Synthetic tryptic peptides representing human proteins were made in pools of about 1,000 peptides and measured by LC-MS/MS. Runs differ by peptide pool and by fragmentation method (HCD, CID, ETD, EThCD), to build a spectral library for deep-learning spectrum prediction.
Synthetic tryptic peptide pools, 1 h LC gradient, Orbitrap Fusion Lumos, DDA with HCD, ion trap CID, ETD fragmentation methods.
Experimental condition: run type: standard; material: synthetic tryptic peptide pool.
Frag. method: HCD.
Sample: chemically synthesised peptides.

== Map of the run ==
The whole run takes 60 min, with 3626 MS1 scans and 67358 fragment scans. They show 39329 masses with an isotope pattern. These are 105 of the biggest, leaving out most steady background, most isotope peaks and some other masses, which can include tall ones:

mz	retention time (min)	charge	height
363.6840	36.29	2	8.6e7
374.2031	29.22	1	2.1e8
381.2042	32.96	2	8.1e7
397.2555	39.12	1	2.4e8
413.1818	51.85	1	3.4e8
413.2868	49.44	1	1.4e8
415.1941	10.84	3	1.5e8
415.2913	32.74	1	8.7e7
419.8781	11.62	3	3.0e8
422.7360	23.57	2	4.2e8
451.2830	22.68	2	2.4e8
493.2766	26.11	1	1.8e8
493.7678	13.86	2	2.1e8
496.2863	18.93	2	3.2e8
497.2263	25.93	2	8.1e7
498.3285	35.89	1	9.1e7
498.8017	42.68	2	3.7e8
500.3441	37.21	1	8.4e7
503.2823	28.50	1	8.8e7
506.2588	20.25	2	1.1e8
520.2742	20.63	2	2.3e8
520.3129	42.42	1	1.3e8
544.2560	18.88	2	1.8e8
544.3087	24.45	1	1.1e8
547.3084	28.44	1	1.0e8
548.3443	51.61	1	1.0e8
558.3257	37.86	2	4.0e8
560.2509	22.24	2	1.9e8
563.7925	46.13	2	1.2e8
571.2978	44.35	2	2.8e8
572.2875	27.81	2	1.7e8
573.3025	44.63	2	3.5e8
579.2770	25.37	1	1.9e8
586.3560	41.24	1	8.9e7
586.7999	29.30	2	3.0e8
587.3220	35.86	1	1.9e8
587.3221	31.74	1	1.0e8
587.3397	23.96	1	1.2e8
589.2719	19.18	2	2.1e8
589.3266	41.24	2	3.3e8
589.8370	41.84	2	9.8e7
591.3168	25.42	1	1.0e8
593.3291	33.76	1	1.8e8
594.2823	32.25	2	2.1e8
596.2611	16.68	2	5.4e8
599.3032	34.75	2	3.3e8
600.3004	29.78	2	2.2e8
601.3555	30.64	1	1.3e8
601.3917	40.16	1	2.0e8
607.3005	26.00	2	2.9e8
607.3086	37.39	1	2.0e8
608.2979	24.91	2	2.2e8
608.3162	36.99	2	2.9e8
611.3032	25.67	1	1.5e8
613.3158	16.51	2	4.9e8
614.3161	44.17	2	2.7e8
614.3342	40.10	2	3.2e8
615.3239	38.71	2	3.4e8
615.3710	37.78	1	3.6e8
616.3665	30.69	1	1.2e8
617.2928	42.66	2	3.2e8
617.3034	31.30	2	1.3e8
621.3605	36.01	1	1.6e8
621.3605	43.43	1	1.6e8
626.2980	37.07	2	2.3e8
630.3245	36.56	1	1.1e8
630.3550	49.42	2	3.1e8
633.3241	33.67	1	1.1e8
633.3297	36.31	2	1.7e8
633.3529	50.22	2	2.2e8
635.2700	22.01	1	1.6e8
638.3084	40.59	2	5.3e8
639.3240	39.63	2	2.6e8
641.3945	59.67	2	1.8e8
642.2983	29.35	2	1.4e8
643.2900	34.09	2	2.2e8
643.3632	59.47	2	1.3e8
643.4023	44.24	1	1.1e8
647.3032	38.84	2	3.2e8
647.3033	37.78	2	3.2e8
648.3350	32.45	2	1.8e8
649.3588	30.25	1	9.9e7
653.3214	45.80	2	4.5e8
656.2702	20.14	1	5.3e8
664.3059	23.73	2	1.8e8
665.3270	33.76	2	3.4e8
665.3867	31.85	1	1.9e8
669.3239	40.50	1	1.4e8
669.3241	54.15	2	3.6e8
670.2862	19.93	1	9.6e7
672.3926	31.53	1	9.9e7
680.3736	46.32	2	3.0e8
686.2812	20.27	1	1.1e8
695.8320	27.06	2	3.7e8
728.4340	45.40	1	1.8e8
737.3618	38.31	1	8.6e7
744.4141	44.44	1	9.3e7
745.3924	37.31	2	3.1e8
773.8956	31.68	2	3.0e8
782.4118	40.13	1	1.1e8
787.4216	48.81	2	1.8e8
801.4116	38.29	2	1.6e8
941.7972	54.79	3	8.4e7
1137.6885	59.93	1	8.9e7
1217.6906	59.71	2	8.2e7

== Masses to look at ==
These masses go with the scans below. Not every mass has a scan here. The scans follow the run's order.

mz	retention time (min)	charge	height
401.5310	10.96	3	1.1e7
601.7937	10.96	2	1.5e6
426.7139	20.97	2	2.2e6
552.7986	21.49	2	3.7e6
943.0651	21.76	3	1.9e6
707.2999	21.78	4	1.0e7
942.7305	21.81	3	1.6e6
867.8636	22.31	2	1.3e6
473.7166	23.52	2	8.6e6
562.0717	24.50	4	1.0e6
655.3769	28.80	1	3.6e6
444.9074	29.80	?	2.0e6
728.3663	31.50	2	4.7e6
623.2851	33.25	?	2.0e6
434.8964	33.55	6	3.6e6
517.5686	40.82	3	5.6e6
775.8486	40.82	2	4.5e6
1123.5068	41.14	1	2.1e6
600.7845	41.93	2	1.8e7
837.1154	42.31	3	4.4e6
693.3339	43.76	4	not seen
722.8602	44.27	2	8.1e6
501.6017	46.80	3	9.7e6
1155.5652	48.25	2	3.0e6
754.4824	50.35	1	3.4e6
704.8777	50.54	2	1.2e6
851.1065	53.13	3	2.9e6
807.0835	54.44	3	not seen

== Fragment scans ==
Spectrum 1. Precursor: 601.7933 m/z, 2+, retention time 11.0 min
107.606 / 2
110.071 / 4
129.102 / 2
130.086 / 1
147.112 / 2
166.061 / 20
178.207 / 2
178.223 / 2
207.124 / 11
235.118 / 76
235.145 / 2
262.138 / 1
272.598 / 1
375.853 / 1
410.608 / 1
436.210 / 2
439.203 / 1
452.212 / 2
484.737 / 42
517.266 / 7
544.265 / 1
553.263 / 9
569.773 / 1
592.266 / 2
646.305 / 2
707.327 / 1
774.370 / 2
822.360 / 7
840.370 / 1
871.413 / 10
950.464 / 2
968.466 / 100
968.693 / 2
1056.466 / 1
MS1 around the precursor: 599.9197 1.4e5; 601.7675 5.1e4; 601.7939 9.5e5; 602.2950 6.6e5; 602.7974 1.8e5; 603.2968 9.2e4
Marked peaks:
| m/z | ion |
|---|---|
| 968.466 | y9 |
| 235.118 | b2 |
| 484.737 | y9++ |
| 207.124 | a2 |
| 871.413 | y8 |
| 553.263 | y10++ |
| 517.266 | y5 |
| 110.071 | imm(H) |
| 436.210 | y8++ |
| 452.212 | internal PPQE |
| 129.102 | y1-H2O |
| 147.112 | y1 |
| 774.370 | y7 |
| 950.464 | y9-H2O |
| 646.305 | y6 |
| 262.138 | y2 |
| 1056.466 | b10 |
| 544.265 | y10-H2O++ |
| 130.086 | y1-NH3 |
Rank 1: PHPPQEPSADK (99%)

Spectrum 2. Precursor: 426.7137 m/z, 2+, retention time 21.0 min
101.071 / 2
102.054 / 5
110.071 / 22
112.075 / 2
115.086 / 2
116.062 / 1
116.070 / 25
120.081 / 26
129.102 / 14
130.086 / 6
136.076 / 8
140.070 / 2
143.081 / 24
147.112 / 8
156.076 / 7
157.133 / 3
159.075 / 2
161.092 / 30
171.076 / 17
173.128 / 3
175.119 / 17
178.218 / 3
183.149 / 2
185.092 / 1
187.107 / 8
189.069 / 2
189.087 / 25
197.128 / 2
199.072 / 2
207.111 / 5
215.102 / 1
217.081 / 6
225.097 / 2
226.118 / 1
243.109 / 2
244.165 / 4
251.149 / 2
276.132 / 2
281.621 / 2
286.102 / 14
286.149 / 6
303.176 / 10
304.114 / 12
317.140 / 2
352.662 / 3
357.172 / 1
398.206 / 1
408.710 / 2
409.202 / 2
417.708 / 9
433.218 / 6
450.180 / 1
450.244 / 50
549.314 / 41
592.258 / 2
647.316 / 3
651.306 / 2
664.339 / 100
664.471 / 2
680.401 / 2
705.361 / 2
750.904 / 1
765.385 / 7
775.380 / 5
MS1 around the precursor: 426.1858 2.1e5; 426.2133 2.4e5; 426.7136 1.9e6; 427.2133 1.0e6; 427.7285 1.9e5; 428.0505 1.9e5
Marked peaks:
| m/z | ion |
|---|---|
| 664.339 | y5 |
| 450.244 | y3 |
| 549.314 | y4 |
| 161.092 | a2 |
| 120.081 | imm(F) |
| 189.087 | b2 |
| 175.119 | y1 |
| 171.076 | b2-H2O |
| 286.102 | b3-H2O |
| 304.114 | b3 |
| 303.176 | y2 |
| 417.708 | parent-H2O++ |
| 187.107 | internal DV-CO |
| 765.385 | y6 |
| 217.081 | internal TD |
| 433.218 | y3-NH3 |
| 286.149 | y2-NH3 |
| 647.316 | y5-NH3 |
| 276.132 | internal FQ |
| 101.071 | imm(Q) |
| 199.072 | internal TD-H2O |
| 215.102 | internal DV |
Rank 1: STDVFQR (99%)

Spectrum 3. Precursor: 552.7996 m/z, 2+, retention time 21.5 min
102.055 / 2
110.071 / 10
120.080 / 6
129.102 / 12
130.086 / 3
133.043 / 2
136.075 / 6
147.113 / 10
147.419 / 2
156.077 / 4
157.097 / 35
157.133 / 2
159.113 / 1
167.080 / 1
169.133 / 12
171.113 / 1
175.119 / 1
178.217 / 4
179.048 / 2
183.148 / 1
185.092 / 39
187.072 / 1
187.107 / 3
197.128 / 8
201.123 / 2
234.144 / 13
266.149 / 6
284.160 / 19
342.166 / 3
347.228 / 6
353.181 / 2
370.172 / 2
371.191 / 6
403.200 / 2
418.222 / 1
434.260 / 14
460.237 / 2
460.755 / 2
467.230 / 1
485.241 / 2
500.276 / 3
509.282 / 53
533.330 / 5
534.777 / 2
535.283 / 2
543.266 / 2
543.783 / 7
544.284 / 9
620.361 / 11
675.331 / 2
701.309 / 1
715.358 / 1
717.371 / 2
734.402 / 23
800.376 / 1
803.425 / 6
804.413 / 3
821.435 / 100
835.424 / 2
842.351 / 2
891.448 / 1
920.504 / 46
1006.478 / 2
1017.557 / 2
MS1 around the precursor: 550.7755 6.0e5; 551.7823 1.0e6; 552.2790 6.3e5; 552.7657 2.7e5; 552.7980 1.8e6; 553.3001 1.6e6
Marked peaks:
| m/z | ion |
|---|---|
| 821.435 | y8 |
| 509.282 | y10++ |
| 920.504 | y9 |
| 185.092 | b2 |
| 157.097 | a2 |
| 734.402 | y7 |
| 284.160 | b3 |
| 434.260 | y4 |
| 234.144 | y2 |
| 129.102 | y1-H2O |
| 169.133 | internal PV-CO |
| 620.361 | y6 |
| 147.113 | y1 |
| 544.284 | parent-NH3++ |
| 197.128 | internal PV |
| 803.425 | y8-H2O |
| 266.149 | b3-H2O |
| 347.228 | y3 |
| 371.191 | b4 |
| 533.330 | y5 |
| 130.086 | y1-NH3 |
| 187.107 | internal VS |
| 500.276 | y10-H2O++ |
| 804.413 | y8-NH3 |
| 353.181 | b4-H2O |
| 1017.557 | y10 |
| 460.755 | y9++ |
| 485.241 | internal PVSNS |
| 201.123 | internal SL |
| 717.371 | y7-NH3 |
| 159.113 | internal VS-CO |
| 167.080 | b2-H2O |
Rank 1: SPVSNSVSLSK (99%)

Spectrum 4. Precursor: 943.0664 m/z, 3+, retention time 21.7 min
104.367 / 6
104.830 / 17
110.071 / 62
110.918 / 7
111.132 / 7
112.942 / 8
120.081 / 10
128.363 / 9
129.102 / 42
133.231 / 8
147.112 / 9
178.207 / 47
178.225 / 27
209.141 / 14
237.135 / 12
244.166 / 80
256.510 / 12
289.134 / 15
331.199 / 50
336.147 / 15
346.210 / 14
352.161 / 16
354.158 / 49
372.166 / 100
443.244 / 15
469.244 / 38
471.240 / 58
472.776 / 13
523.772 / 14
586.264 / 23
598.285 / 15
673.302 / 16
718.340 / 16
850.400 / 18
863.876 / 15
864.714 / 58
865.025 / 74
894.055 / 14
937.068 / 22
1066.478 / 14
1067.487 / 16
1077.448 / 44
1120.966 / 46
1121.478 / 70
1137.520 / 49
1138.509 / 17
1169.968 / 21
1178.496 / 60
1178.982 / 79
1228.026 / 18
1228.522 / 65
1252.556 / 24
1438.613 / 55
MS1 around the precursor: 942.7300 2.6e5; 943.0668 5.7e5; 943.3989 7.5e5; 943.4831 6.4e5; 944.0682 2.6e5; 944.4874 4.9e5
Marked peaks:
| m/z | ion |
|---|---|
| 372.166 | b3 |
| 244.166 | y2 |
| 1178.982 | y21++ 13C |
| 1121.478 | y20++ 13C |
| 1228.522 | y22++ 13C |
| 110.071 | imm(H) |
| 1178.496 | y21++ |
| 864.714 | y23+++ |
| 471.240 | b4 |
| 1438.613 | y13 |
| 331.199 | y3 |
| 1137.520 | y10 |
| 354.158 | b3-H2O |
| 1120.966 | y20++ |
| 1077.448 | y19++ |
| 129.102 | y1-H2O |
| 1252.556 | y11 |
| 586.264 | b5 |
| 937.068 | parent-NH3+++ |
| 1169.968 | y21-NH3++ |
| 1228.026 | y22++ |
| 850.400 | y7 |
| 1138.509 | y10 13C |
| 718.340 | y6-NH3 |
| 352.161 | internal HVD |
| 1067.487 | y9 13C |
| 673.302 | b6 |
| 863.876 | y15++ |
| 443.244 | a4 |
| 289.134 | internal C(cam)K |
| 1066.478 | y9 |
| 209.141 | internal HV-CO |
| 237.135 | internal HV |
| 120.081 | imm(F) |
| 147.112 | y1 |
Rank 1: FSHVDSPNSEC(cam)KGEDATDDQFESPK at M+1 (90%)

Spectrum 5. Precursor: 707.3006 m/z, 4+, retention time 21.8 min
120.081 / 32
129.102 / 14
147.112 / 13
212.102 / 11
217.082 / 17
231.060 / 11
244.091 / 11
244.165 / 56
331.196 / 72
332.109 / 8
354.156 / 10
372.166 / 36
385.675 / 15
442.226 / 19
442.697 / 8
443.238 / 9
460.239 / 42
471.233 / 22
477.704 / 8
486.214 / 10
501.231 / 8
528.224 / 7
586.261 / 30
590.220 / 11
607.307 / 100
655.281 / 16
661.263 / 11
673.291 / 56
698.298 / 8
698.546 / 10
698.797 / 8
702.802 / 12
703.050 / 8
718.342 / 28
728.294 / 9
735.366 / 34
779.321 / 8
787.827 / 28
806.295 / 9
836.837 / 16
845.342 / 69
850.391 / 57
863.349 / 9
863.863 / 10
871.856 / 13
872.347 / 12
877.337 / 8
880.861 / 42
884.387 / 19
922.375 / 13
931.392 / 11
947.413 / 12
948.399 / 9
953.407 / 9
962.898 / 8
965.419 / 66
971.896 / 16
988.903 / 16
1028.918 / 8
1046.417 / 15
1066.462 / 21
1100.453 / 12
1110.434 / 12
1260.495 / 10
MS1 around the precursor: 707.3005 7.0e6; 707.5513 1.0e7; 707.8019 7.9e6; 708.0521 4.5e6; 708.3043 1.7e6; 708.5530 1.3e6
Marked peaks:
| m/z | ion |
|---|---|
| 607.307 | y5 |
| 331.196 | y3 |
| 845.342 | b15++ |
| 965.419 | y8 |
| 850.391 | y7 |
| 673.291 | b6 |
| 244.165 | y2 |
| 460.239 | y4 |
| 880.861 | b16++ |
| 372.166 | b3 |
| 735.366 | y6 |
| 120.081 | imm(F) |
| 586.261 | b5 |
| 718.342 | y6-NH3 |
| 787.827 | b14++ |
| 471.233 | b4 |
| 1066.462 | y9 |
| 884.387 | b8 |
| 442.226 | y4-H2O |
| 217.082 | internal SE |
| 988.903 | b18++ |
| 655.281 | b6-H2O |
| 971.896 | y17++ |
| 385.675 | b7++ |
| 1046.417 | b19++ |
| 129.102 | y1-H2O |
| 147.112 | y1 |
| 871.856 | b16-H2O++ |
| 922.375 | b17-H2O++ |
| 702.802 | parent-H2O++++ |
| 1100.453 | b10 |
| 1110.434 | b20++ |
| 872.347 | b16-NH3++ |
| 947.413 | y8-H2O |
| 231.060 | internal DD |
| 244.091 | internal DQ |
| 931.392 | b17++ |
| 212.102 | internal PN |
| 486.214 | b9++ |
| 863.863 | y15++ |
| 354.156 | b3-H2O |
| 1260.495 | b11 |
| 953.407 | b9-H2O |
| 443.238 | a4 |
| 948.399 | y8-NH3 |
| 703.050 | parent-H2O++++ 13C |
| 477.704 | b9-NH3++ |
| 332.109 | internal TDD |
| 962.898 | y17-H2O++ |
| 442.697 | b8++ |
| 779.321 | b14-NH3++ |
| 1028.918 | y18++ |
Rank 1: FSHVDSPNSEC(cam)KGEDATDDQFESPK (99%)

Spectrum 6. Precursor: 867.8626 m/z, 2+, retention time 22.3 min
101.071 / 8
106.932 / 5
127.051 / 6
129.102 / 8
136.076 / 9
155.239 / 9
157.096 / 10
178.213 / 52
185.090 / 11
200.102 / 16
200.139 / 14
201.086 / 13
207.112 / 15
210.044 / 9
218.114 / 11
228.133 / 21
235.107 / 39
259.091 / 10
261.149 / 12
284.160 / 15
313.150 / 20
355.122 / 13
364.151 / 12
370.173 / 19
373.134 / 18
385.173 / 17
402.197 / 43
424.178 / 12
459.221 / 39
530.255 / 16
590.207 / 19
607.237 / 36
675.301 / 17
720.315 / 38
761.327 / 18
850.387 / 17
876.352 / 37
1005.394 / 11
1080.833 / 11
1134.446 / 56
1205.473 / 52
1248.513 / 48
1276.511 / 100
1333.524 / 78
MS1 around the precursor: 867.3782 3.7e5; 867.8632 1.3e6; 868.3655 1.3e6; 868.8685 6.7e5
Marked peaks:
| m/z | ion |
|---|---|
| 1276.511 | b11 |
| 1333.524 | b12 |
| 1134.446 | b9 |
| 1205.473 | b10 |
| 1248.513 | a11 |
| 402.197 | y4 |
| 459.221 | y5 |
| 876.352 | b7 |
| 313.150 | internal PSQ |
| 370.173 | internal GPSQ |
| 761.327 | b6 |
| 385.173 | y4-NH3 |
| 200.102 | y2-H2O |
| 530.255 | y6 |
| 201.086 | y2-NH3 |
| 1005.394 | b8 |
| 185.090 | internal PS |
| 218.114 | y2 |
| 259.091 | internal EE |
| 157.096 | internal PS-CO |
| 101.071 | imm(Q) |
Rank 1: DRWSSEDEEAAGPSQA (99%)

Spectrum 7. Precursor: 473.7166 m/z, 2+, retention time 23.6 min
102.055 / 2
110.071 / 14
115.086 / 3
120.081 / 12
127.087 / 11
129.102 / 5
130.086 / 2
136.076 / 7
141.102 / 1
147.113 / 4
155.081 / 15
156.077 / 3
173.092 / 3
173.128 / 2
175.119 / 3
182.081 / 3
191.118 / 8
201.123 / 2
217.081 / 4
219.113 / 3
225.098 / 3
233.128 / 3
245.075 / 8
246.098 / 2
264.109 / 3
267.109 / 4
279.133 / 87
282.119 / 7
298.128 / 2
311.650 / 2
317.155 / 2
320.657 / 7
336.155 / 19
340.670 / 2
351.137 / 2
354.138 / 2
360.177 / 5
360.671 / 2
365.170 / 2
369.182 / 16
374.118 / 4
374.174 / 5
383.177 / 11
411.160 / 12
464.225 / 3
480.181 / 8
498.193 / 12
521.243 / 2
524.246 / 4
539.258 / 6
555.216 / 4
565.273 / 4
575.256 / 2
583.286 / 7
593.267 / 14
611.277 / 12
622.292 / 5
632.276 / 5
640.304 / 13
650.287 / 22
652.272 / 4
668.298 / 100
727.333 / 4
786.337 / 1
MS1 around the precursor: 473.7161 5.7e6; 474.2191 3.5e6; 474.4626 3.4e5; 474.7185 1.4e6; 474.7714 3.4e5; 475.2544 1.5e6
Marked peaks:
| m/z | ion |
|---|---|
| 668.298 | b7 |
| 279.133 | y2 |
| 650.287 | b7-H2O |
| 336.155 | y3 |
| 155.081 | internal GP |
| 110.071 | imm(H) |
| 593.267 | b6-H2O |
| 640.304 | a7 |
| 411.160 | b4 |
| 611.277 | b6 |
| 498.193 | b5 |
| 127.087 | internal GP-CO |
| 383.177 | b8++ |
| 480.181 | b5-H2O |
| 282.119 | b3 |
| 136.076 | imm(Y) |
| 583.286 | a6 |
| 374.174 | b8-H2O++ |
| 267.109 | internal HE |
| 217.081 | internal ES |
| 264.109 | b3-H2O |
| 225.098 | internal SH |
| 182.081 | y1 |
| 201.123 | internal SL |
| 354.138 | internal SHE |
| 173.128 | internal SL-CO |
| 102.055 | imm(E) |
Rank 1: GSHESLGPY (99%)

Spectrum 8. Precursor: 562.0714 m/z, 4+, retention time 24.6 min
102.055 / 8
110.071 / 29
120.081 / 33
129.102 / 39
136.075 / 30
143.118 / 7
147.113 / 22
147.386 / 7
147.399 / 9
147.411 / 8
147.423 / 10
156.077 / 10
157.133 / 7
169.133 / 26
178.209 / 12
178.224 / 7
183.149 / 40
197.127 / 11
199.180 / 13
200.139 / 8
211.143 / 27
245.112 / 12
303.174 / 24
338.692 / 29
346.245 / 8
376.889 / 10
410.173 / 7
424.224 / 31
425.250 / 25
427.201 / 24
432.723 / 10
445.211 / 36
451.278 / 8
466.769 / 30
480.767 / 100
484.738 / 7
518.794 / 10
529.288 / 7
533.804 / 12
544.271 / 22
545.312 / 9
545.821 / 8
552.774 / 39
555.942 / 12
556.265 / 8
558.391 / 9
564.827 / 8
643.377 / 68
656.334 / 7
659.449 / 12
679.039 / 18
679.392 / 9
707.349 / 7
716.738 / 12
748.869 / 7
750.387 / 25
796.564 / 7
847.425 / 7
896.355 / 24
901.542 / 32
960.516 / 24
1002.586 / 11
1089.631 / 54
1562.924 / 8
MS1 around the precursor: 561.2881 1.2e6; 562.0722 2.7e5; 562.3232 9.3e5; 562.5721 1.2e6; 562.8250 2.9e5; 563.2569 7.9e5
Marked peaks:
| m/z | ion |
|---|---|
| 480.767 | b10++ |
| 643.377 | y13++ |
| 1089.631 | y11 |
| 183.149 | a2 |
| 129.102 | y1-H2O |
| 901.542 | y9 |
| 338.692 | b7++ |
| 110.071 | imm(H) |
| 211.143 | b2 |
| 169.133 | internal PV-CO |
| 960.516 | b10 |
| 303.174 | b6++ |
| 147.113 | y1 |
| 679.039 | y21+++ |
| 659.449 | y6 |
| 533.804 | y22++++ |
| 197.127 | internal PV |
| 1002.586 | y10 |
| 545.312 | y11++ |
| 558.391 | y5 |
| 200.139 | internal AK |
| 451.278 | y9++ |
| 346.245 | y3 |
| 545.821 | y11++ 13C |
| 529.288 | b11++ |
Rank 1: IPVASHAVGQPVSTGGQTLVAKK (99%)

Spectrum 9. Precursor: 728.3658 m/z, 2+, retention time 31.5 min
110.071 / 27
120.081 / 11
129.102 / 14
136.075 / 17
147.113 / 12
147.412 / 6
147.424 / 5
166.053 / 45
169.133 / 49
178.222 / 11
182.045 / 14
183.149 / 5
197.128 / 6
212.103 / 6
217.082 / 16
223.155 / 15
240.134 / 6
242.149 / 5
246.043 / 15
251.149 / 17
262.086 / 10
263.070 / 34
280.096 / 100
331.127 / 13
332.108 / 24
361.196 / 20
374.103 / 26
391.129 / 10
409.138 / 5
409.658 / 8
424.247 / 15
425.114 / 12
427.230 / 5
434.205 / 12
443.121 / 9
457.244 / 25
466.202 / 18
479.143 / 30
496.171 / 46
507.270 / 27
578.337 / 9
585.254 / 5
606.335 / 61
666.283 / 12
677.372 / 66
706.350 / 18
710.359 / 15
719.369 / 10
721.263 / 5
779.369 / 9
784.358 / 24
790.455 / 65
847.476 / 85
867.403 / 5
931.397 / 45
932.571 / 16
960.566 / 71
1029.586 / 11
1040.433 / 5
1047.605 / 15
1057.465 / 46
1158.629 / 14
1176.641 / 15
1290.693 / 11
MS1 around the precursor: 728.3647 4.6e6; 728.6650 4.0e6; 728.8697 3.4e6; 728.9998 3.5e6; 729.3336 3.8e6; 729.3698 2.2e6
Marked peaks:
| m/z | ion |
|---|---|
| 280.096 | y2 |
| 847.476 | b8 |
| 960.566 | b9 |
| 677.372 | b6 |
| 790.455 | b7 |
| 606.335 | b5 |
| 496.171 | y4 |
| 166.053 | y1 |
| 263.070 | y2-NH3 |
| 479.143 | y4-NH3 |
| 110.071 | imm(H) |
| 507.270 | b4 |
| 361.196 | b3-H2O |
| 251.149 | b2 |
| 932.571 | a9 |
| 217.082 | internal SE |
| 424.247 | b8++ |
| 1176.641 | b11 |
| 223.155 | a2 |
| 1047.605 | b10 |
| 1158.629 | b11-H2O |
| 331.127 | internal SEN |
| 666.283 | y6 |
| 1290.693 | b12 |
| 1029.586 | b10-H2O |
| 391.129 | y3-H2O |
| 719.369 | parent-H2O++ |
| 262.086 | y2-H2O |
| 578.337 | a5 |
| 779.369 | y7 |
| 409.138 | y3 |
| 242.149 | internal IQ |
| 427.230 | internal QQVA |
Rank 1: HIQQVALGISENM(ox) (99%)

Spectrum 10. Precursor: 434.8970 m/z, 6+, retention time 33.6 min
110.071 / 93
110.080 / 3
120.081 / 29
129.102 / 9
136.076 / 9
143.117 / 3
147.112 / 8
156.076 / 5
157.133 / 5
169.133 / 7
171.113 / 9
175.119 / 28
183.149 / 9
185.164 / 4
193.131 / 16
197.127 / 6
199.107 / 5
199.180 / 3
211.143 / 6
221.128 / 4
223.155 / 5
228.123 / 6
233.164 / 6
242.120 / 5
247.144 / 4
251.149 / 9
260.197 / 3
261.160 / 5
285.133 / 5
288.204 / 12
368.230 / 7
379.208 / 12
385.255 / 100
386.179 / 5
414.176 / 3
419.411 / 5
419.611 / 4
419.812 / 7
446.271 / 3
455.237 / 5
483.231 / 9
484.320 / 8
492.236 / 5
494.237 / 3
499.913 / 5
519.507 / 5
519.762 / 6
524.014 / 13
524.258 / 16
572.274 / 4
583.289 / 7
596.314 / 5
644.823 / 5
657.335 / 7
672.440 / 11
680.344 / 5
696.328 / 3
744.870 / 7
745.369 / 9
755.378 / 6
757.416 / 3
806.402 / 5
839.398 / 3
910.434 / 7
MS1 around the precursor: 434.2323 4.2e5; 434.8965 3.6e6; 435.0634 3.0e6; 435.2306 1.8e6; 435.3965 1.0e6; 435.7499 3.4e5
Marked peaks:
| m/z | ion |
|---|---|
| 385.255 | y3 |
| 110.071 | imm(H) |
| 120.081 | imm(F) |
| 175.119 | y1 |
| 524.258 | b10++ |
| 193.131 | y3++ |
| 288.204 | y2 |
| 379.208 | internal HLQ |
| 251.149 | internal HL |
| 745.369 | b14++ 13C |
| 171.113 | a2 |
| 483.231 | b4 |
| 183.149 | internal PL-CO |
| 484.320 | y4 |
| 169.133 | internal VP-CO |
| 910.434 | b9 |
| 744.870 | b14++ |
| 368.230 | y3-NH3 |
| 211.143 | internal PL |
| 197.127 | internal VP |
| 596.314 | b5 |
| 455.237 | a4 |
| 285.133 | internal FH |
| 223.155 | internal HL-CO |
| 386.179 | internal TFH |
| 680.344 | b13++ |
| 199.107 | b2 |
| 644.823 | b12++ |
| 242.120 | b4++ |
| 839.398 | b8 |
Rank 1: PTFHLGDAAHLQAEIHTGSHVPLR (99%)

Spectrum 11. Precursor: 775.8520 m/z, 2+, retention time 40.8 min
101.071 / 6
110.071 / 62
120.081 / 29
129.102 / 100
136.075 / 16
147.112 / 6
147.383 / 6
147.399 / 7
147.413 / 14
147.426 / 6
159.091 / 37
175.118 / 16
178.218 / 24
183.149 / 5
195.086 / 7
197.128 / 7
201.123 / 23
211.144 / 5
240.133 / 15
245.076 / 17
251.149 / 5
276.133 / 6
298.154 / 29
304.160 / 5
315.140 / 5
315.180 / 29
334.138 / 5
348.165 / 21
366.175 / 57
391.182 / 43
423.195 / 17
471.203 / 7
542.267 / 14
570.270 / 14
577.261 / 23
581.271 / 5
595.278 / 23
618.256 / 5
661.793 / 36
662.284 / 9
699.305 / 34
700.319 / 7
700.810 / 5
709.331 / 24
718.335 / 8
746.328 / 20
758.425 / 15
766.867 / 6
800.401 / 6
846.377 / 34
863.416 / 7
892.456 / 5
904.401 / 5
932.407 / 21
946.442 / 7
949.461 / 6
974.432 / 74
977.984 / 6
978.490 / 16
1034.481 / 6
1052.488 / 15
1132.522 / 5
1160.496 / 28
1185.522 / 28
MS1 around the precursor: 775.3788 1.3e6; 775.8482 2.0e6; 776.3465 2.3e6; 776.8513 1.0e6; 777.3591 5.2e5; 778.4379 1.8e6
Marked peaks:
| m/z | ion |
|---|---|
| 974.432 | b8 |
| 110.071 | imm(H) |
| 366.175 | b3 |
| 391.182 | y3 |
| 159.091 | imm(W) |
| 661.793 | y10++ |
| 699.305 | b6 |
| 846.377 | b7 |
| 315.180 | internal WK |
| 120.081 | imm(F) |
| 1160.496 | b9 |
| 1185.522 | y9 |
| 709.331 | b11++ |
| 201.123 | a2 |
| 577.261 | y4 |
| 348.165 | b3-H2O |
| 423.195 | b4 |
| 245.076 | y2-H2O |
| 570.270 | b5 |
| 542.267 | a5 |
| 662.284 | y10++ 13C |
| 718.335 | y11++ |
| 700.319 | b11-H2O++ |
| 946.442 | a8 |
| 195.086 | internal HG |
| 471.203 | internal HGFE |
| 101.071 | imm(Q) |
| 276.133 | internal FQ |
| 315.140 | internal QW |
| 1132.522 | a9 |
| 700.810 | b11-NH3++ |
| 251.149 | internal IH |
| 334.138 | internal GFE |
Rank 1: DIHGFEFQWKED (99%)

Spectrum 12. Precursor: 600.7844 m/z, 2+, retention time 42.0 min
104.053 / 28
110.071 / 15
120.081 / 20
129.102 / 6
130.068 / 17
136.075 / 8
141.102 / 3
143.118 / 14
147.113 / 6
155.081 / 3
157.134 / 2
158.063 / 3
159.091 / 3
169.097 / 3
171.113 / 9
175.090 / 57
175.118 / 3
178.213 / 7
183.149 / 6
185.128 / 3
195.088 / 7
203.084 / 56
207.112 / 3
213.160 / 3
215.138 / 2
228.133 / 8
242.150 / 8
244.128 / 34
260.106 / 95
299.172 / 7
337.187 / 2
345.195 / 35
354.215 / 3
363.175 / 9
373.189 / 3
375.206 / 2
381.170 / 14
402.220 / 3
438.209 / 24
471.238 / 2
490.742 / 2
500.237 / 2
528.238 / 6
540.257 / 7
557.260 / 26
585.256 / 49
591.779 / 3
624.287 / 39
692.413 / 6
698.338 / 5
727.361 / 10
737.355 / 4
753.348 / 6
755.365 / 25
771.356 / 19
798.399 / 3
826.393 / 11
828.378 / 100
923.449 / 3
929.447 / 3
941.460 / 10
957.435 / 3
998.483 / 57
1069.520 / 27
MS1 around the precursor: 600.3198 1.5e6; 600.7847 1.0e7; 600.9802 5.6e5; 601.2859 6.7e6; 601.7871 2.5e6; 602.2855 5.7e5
Marked peaks:
| m/z | ion |
|---|---|
| 828.378 | y8 |
| 260.106 | b3 |
| 175.090 | a2 |
| 998.483 | y10 |
| 203.084 | b2 |
| 624.287 | y6 |
| 345.195 | a4 |
| 244.128 | y3 |
| 104.053 | imm(M) |
| 1069.520 | y11 |
| 438.209 | y5 |
| 120.081 | imm(F) |
| 771.356 | y7 |
| 110.071 | imm(H) |
| 381.170 | internal WGH |
| 143.118 | internal GL-CO |
| 941.460 | y9 |
| 363.175 | y4-H2O |
| 171.113 | internal GL |
| 228.133 | internal GLG |
| 242.150 | internal AGL |
| 299.172 | internal AGLG |
| 195.088 | internal GH |
| 528.238 | internal FWGH |
| 957.435 | b9 |
| 169.097 | internal PA |
| 929.447 | a9 |
| 159.091 | imm(W) |
| 591.779 | parent-H2O++ |
| 141.102 | internal PA-CO |
| 373.189 | b4 |
| 375.206 | internal GLGF |
| 471.238 | y9++ |
Rank 1: MAGLGFWGHPAG (99%)

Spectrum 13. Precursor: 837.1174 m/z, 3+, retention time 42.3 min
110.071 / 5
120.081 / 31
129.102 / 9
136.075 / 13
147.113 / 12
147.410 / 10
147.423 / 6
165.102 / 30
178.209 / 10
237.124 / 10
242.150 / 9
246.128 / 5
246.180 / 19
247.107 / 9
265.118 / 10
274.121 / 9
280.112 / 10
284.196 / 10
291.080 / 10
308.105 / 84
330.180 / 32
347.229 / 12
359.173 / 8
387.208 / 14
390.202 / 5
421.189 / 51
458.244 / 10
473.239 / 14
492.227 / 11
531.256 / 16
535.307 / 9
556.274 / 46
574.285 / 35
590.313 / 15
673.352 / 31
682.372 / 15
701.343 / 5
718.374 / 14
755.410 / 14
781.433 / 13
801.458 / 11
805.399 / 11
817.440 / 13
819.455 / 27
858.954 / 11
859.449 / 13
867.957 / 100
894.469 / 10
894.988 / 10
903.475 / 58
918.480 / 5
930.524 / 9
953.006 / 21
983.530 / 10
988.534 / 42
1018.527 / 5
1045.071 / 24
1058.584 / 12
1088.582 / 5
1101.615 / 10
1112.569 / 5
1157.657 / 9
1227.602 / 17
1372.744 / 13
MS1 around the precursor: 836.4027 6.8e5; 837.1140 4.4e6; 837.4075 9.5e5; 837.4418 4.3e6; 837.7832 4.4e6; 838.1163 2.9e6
Marked peaks:
| m/z | ion |
|---|---|
| 867.957 | y17++ |
| 308.105 | b2 |
| 903.475 | y18++ |
| 421.189 | b3 |
| 988.534 | y20++ |
| 120.081 | imm(F) |
| 1045.071 | y21++ |
| 953.006 | y19++ |
| 246.180 | y2 |
| 590.313 | y6 |
| 755.410 | y14++ |
| 718.374 | y7 |
| 387.208 | internal C(cam)LL |
| 859.449 | y17-NH3++ |
| 817.440 | y8 |
| 1372.744 | y13 |
| 1058.584 | y10 |
| 147.113 | y1 |
| 858.954 | y17-H2O++ |
| 284.196 | internal LAV |
| 458.244 | internal C(cam)LLA |
| 1101.615 | y22++ |
| 894.469 | y18-H2O++ |
| 280.112 | a2 |
| 1157.657 | y11 |
| 930.524 | y9 |
| 274.121 | internal C(cam)L |
| 242.150 | internal QL |
| 129.102 | y1-H2O |
| 110.071 | imm(H) |
| 246.128 | internal C(cam)L-CO |
| 701.343 | y7-NH3 |
Rank 1: FC(cam)LLAVAPGAHSQVQLVQSGAEVK (90%)

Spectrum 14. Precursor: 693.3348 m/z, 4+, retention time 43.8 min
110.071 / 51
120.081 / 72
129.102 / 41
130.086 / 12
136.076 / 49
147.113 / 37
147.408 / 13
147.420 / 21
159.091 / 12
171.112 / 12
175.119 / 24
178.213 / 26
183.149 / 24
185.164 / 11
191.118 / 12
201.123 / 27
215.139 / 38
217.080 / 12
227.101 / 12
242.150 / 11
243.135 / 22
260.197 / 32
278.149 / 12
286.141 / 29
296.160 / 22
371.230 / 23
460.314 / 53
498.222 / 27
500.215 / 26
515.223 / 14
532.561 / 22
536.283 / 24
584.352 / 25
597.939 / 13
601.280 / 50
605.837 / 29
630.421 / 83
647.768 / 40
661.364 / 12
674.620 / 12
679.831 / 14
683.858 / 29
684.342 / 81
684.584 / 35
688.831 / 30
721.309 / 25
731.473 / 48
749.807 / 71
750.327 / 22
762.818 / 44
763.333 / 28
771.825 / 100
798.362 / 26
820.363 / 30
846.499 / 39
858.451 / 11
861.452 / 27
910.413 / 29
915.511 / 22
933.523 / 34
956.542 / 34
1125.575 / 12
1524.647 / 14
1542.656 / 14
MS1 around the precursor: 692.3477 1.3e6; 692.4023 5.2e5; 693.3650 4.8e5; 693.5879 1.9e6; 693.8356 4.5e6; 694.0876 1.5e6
Marked peaks:
| m/z | ion |
|---|---|
| 771.825 | b13++ |
| 630.421 | y6 |
| 120.081 | imm(F) |
| 460.314 | y4 |
| 110.071 | imm(H) |
| 731.473 | y7 |
| 762.818 | b13-H2O++ |
| 129.102 | y1-H2O |
| 647.768 | b11++ |
| 846.499 | y8 |
| 147.113 | y1 |
| 933.523 | y9 |
| 260.197 | y2 |
| 820.363 | b14++ |
| 688.831 | parent-H2O++++ |
| 286.141 | b3 |
| 910.413 | b16-H2O++ |
| 605.837 | y12-H2O++ |
| 763.333 | b13-H2O++ 13C |
| 498.222 | internal PPTSD |
| 201.123 | internal IS |
| 798.362 | b7 |
| 721.309 | b12++ |
| 536.283 | b5 |
| 371.230 | internal GISL |
| 296.160 | internal TPP |
| 915.511 | y9-H2O |
| 1542.656 | b13 |
| 1524.647 | b13-H2O |
| 515.223 | internal EHFT |
| 278.149 | internal TPP-H2O |
| 171.112 | b2 |
| 217.080 | internal DT |
| 130.086 | y1-NH3 |
Rank 1: LGDIHFDDDEHFTPPTSDTGISLLK (99%)

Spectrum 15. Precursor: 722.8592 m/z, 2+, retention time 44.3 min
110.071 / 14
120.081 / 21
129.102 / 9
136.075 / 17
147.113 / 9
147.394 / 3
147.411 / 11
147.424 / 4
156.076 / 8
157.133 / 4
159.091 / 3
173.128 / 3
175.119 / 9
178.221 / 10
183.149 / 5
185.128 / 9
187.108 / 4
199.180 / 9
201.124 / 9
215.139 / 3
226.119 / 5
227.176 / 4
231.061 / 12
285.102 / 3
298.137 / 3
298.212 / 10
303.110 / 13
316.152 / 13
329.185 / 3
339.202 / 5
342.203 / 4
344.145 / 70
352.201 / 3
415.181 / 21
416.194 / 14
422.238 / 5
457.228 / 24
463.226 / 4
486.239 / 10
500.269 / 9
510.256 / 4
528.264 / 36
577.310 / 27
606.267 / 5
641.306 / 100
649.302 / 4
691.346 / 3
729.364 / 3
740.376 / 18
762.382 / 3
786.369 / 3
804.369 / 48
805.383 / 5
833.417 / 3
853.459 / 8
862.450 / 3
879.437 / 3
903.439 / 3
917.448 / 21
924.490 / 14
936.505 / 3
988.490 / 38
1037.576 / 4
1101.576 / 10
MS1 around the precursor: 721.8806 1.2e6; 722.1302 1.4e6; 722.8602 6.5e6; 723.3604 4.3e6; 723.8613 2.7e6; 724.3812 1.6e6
Marked peaks:
| m/z | ion |
|---|---|
| 641.306 | y5 |
| 344.145 | b3 |
| 804.369 | y6 |
| 988.490 | y8 |
| 528.264 | b5 |
| 577.310 | y5-CH4SO |
| 457.228 | b4 |
| 917.448 | y7 |
| 740.376 | y6-CH4SO |
| 136.075 | imm(Y) |
| 924.490 | y8-CH4SO |
| 416.194 | y3 |
| 110.071 | imm(H) |
| 316.152 | a3 |
| 303.110 | y2 |
| 231.061 | b2 |
| 486.239 | y8-NH3++ |
| 298.212 | internal IIA |
| 1101.576 | y9 |
| 500.269 | a5 |
| 185.128 | internal IA |
| 199.180 | internal II-CO |
| 853.459 | y7-CH4SO |
| 156.076 | y1 |
| 339.202 | internal PQL |
| 805.383 | y6 13C |
| 226.119 | internal PQ |
| 157.133 | internal IA-CO |
| 227.176 | internal II |
| 510.256 | b5-H2O |
| 342.203 | internal DII |
| 1037.576 | y9-CH4SO |
| 352.201 | y3-CH4SO |
| 285.102 | y2-H2O |
Rank 1: DDIIALYPQLM(ox)H (99%)

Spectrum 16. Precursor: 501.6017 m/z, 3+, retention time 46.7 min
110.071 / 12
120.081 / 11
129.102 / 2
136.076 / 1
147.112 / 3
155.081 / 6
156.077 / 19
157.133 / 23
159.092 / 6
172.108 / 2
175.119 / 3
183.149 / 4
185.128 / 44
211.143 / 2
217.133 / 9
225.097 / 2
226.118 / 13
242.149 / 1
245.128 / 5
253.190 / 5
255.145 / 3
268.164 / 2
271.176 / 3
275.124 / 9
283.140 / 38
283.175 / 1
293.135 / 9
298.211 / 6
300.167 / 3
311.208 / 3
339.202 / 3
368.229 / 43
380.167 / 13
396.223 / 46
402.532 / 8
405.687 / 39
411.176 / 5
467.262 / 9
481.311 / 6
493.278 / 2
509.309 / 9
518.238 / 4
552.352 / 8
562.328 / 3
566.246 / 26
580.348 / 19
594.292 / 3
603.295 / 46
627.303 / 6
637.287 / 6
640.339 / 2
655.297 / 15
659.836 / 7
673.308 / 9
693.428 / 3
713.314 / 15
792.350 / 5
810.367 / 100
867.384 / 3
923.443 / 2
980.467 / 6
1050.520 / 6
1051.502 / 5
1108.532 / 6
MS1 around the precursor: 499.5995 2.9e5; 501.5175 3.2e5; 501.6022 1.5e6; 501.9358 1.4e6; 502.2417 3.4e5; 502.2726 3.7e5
Marked peaks:
| m/z | ion |
|---|---|
| 810.367 | y6 |
| 396.223 | internal PGAGI |
| 603.295 | y11++ |
| 185.128 | b2 |
| 405.687 | y6++ |
| 283.140 | internal PGAG |
| 566.246 | y4 |
| 157.133 | a2 |
| 580.348 | b7 |
| 156.077 | y1 |
| 713.314 | y5 |
| 655.297 | internal PFWSH |
| 226.118 | internal PGA |
| 380.167 | y3 |
| 110.071 | imm(H) |
| 120.081 | imm(F) |
| 217.133 | internal PF-CO |
| 275.124 | y2-H2O |
| 293.135 | y2 |
| 552.352 | a7 |
| 402.532 | y11+++ |
| 659.836 | y12++ |
| 1108.532 | y10 |
| 980.467 | y8 |
| 155.081 | internal PG |
| 298.211 | b3 |
| 159.092 | imm(W) |
| 792.350 | y6-H2O |
| 245.128 | internal PF |
| 411.176 | internal WSH |
| 1051.502 | y9 |
| 518.238 | internal PFWS |
| 183.149 | internal LP-CO |
| 693.428 | b8 |
| 594.292 | y11-H2O++ |
| 339.202 | internal ALPG |
| 562.328 | b7-H2O |
| 923.443 | y7 |
| 225.097 | internal SH |
| 493.278 | internal PGAGIP |
| 268.164 | internal LPG |
| 211.143 | internal LP |
| 242.149 | internal AGI |
Rank 1: LALPGAGIPFWSHH (99%)

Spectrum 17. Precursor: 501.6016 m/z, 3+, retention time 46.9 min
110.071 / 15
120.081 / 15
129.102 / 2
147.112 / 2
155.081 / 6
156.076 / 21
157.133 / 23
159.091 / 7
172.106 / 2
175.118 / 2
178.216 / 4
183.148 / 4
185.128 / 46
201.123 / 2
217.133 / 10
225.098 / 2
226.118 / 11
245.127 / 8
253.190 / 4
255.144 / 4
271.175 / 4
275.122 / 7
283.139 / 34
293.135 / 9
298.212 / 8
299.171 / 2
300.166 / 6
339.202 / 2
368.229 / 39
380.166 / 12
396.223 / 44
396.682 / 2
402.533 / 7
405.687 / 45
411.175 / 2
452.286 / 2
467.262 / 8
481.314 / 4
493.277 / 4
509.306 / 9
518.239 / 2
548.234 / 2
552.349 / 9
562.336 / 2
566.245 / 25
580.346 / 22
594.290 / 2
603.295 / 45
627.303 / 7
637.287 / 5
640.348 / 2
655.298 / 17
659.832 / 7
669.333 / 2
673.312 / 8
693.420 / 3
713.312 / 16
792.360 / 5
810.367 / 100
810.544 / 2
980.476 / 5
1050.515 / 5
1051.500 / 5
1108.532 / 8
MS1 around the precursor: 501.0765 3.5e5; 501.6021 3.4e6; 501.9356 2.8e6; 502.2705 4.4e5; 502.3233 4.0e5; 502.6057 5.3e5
The same precursor as scan 16 and at about the same time. Shared peaks include scan 16's y6, y6++, y8, y9, y10, y11++, y11+++ and y12++.
Marked peaks:
| m/z | ion |
|---|---|
| 810.367 | y6 |
| 185.128 | b2 |
| 405.687 | y6++ |
| 603.295 | y11++ |
| 396.223 | internal PGAGI |
| 283.139 | internal PGAG |
| 566.245 | y4 |
| 157.133 | a2 |
| 580.346 | b7 |
| 156.076 | y1 |
| 655.298 | internal PFWSH |
| 713.312 | y5 |
| 120.081 | imm(F) |
| 110.071 | imm(H) |
| 380.166 | y3 |
| 226.118 | internal PGA |
| 217.133 | internal PF-CO |
| 293.135 | y2 |
| 552.349 | a7 |
| 298.212 | b3 |
| 1108.532 | y10 |
| 245.127 | internal PF |
| 275.122 | y2-H2O |
| 659.832 | y12++ |
| 402.533 | y11+++ |
| 159.091 | imm(W) |
| 155.081 | internal PG |
| 980.476 | y8 |
| 792.360 | y6-H2O |
| 1051.500 | y9 |
| 493.277 | internal PGAGIP |
| 548.234 | y4-H2O |
| 518.239 | internal PFWS |
| 411.175 | internal WSH |
| 562.336 | b7-H2O |
| 396.682 | y6-H2O++ |
| 452.286 | b5 |
| 339.202 | internal ALPG |
| 299.171 | internal GAGI |
| 594.290 | y11-H2O++ |
| 225.098 | internal SH |
Rank 1: LALPGAGIPFWSHH (99%)

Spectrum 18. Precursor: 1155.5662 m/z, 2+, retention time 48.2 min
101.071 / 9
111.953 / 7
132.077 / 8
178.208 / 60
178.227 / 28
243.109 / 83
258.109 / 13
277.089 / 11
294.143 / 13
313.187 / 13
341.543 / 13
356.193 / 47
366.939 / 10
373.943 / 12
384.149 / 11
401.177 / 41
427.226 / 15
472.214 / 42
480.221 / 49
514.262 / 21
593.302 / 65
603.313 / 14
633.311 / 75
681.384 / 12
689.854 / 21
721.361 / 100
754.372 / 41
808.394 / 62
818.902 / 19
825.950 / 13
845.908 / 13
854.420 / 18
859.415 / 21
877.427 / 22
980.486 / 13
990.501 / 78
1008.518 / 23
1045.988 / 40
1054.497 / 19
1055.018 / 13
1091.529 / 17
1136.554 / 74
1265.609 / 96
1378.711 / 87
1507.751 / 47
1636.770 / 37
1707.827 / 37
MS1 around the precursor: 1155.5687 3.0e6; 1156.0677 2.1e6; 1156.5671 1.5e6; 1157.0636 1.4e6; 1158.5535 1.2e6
Marked peaks:
| m/z | ion |
|---|---|
| 721.361 | b6 |
| 1265.609 | b11 |
| 1378.711 | b12 |
| 243.109 | internal NQ |
| 633.311 | b11++ |
| 1136.554 | b10 |
| 593.302 | b5 |
| 808.394 | b7 |
| 480.221 | b4 |
| 1507.751 | b13 |
| 356.193 | internal NQI |
| 754.372 | b13++ |
| 401.177 | internal SANQ |
| 1045.988 | b19-NH3++ |
| 1707.827 | b15 |
| 1636.770 | b14 |
| 1008.518 | b9 |
| 877.427 | b8-H2O |
| 689.854 | b12++ |
| 1054.497 | b19++ |
| 818.902 | b14++ |
| 854.420 | b15++ |
| 427.226 | y4-H2O |
| 603.313 | y6 |
| 845.908 | b15-NH3++ |
| 258.109 | internal QE |
| 313.187 | y3-H2O |
| 101.071 | imm(Q) |
Rank 1: DVQHLQSSLQELEEASANQIA (99%)

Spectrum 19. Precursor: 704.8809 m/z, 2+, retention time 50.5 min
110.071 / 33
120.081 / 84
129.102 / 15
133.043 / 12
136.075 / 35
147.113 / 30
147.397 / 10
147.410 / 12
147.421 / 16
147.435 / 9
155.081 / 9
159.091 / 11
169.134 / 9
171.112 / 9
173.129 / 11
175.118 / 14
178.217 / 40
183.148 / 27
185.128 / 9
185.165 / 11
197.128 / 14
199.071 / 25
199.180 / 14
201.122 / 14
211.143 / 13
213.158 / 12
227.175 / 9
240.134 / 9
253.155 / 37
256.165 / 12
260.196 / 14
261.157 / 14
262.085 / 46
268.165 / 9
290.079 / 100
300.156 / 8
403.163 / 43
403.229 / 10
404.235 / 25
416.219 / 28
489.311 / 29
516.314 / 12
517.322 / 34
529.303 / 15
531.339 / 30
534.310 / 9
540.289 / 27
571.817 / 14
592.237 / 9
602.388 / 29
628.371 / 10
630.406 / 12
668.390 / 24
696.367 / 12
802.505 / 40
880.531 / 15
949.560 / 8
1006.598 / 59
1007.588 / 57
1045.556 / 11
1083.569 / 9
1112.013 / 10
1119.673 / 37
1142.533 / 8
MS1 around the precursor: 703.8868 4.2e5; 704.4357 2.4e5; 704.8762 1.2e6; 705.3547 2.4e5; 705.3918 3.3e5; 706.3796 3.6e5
Marked peaks:
| m/z | ion |
|---|---|
| 290.079 | b2 |
| 120.081 | imm(F) |
| 1006.598 | y9 |
| 1007.588 | y9 13C |
| 262.085 | a2 |
| 403.163 | b3 |
| 802.505 | y7 |
| 1119.673 | y10 |
| 147.113 | y1 |
| 602.388 | y5 |
| 489.311 | y4 |
| 129.102 | y1-H2O |
| 260.196 | y2 |
| 696.367 | parent-NH3++ |
| 133.043 | a1 |
| 300.156 | internal ELG |
| 949.560 | y8 |
Rank 1: C(cam)ELGFSILTQLK (99%)

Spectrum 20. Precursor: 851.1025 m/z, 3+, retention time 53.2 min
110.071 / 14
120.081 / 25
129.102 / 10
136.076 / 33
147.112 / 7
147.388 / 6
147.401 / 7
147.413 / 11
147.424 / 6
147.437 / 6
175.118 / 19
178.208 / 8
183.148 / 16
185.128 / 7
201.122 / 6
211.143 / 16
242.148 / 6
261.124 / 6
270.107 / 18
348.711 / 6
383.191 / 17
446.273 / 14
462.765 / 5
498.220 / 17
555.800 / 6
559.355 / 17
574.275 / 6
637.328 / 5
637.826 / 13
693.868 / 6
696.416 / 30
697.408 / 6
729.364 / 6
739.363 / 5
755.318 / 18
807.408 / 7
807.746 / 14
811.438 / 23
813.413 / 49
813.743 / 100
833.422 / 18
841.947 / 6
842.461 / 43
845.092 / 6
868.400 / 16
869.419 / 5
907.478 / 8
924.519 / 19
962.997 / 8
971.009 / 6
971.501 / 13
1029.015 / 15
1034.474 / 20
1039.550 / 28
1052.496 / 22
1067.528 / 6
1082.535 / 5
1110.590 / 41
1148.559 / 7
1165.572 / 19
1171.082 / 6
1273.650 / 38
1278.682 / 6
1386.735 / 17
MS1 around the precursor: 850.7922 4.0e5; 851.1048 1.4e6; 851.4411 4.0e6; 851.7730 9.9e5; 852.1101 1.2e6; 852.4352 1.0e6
Marked peaks:
| m/z | ion |
|---|---|
| 813.743 | y22+++ 13C |
| 813.413 | y22+++ |
| 842.461 | y15++ |
| 1110.590 | y10 |
| 1273.650 | y11 |
| 136.076 | imm(Y) |
| 696.416 | y6 |
| 1039.550 | y9 |
| 811.438 | y7 |
| 1052.496 | b10 |
| 1034.474 | b10-H2O |
| 175.118 | y1 |
| 924.519 | y8 |
| 1165.572 | b11 |
| 270.107 | internal PGD |
| 498.220 | internal PGDLD |
| 559.355 | y5 |
| 1386.735 | y12 |
| 383.191 | b4 |
| 868.400 | b8 |
| 183.148 | a2 |
| 211.143 | b2 |
| 110.071 | imm(H) |
| 446.273 | y4 |
| 185.128 | internal LA |
| 1148.559 | b11-NH3 |
| 201.122 | internal SL |
| 348.711 | y6++ |
| 697.408 | y6 13C |
| 845.092 | parent-H2O+++ |
| 555.800 | y10++ |
| 1171.082 | y21++ |
| 693.868 | y12++ |
| 971.009 | y17++ |
| 739.363 | b7 |
| 637.328 | y11++ |
| 462.765 | y8++ |
Rank 1: IPGDLDQEPSLLYADLDHLALSR (99%)

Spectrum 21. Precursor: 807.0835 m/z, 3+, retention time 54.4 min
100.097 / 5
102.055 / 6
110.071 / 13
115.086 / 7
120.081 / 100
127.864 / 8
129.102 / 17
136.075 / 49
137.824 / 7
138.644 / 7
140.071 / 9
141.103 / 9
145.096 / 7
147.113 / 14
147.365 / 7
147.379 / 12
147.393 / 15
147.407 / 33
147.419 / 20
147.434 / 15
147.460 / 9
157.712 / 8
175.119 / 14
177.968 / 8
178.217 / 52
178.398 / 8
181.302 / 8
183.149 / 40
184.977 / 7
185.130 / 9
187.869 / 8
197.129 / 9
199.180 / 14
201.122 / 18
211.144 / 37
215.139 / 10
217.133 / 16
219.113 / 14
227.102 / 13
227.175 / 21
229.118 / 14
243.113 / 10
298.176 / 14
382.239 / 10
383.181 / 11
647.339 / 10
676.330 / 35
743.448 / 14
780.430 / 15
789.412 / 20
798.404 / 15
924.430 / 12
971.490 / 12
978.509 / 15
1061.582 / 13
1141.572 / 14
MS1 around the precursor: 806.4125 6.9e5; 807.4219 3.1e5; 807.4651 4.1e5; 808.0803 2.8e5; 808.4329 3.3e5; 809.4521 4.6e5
Marked peaks: none made
Rank 1: unknown

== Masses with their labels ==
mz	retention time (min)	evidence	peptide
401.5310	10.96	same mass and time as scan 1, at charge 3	PHPPQEPSADK
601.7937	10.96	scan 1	PHPPQEPSADK
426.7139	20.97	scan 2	STDVFQR
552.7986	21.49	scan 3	SPVSNSVSLSK
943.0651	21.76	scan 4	FSHVDSPNSEC(cam)KGEDATDDQFESPK at M+1
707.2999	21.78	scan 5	FSHVDSPNSEC(cam)KGEDATDDQFESPK
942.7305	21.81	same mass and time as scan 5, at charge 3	FSHVDSPNSEC(cam)KGEDATDDQFESPK
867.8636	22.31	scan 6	DRWSSEDEEAAGPSQA
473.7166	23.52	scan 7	GSHESLGPY
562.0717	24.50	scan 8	IPVASHAVGQPVSTGGQTLVAKK
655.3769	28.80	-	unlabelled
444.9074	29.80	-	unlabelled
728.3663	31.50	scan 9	HIQQVALGISENM(ox)
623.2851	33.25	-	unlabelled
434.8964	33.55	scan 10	PTFHLGDAAHLQAEIHTGSHVPLR
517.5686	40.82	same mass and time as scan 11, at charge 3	DIHGFEFQWKED
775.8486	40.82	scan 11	DIHGFEFQWKED
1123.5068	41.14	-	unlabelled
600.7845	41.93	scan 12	MAGLGFWGHPAG
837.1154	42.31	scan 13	FC(cam)LLAVAPGAHSQVQLVQSGAEVK
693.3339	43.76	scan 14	LGDIHFDDDEHFTPPTSDTGISLLK
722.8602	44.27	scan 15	DDIIALYPQLM(ox)H
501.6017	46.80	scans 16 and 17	LALPGAGIPFWSHH
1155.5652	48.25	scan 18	DVQHLQSSLQELEEASANQIA
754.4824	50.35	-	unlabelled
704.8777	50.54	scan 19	C(cam)ELGFSILTQLK
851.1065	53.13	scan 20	IPGDLDQEPSLLYADLDHLALSR
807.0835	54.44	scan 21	unlabelled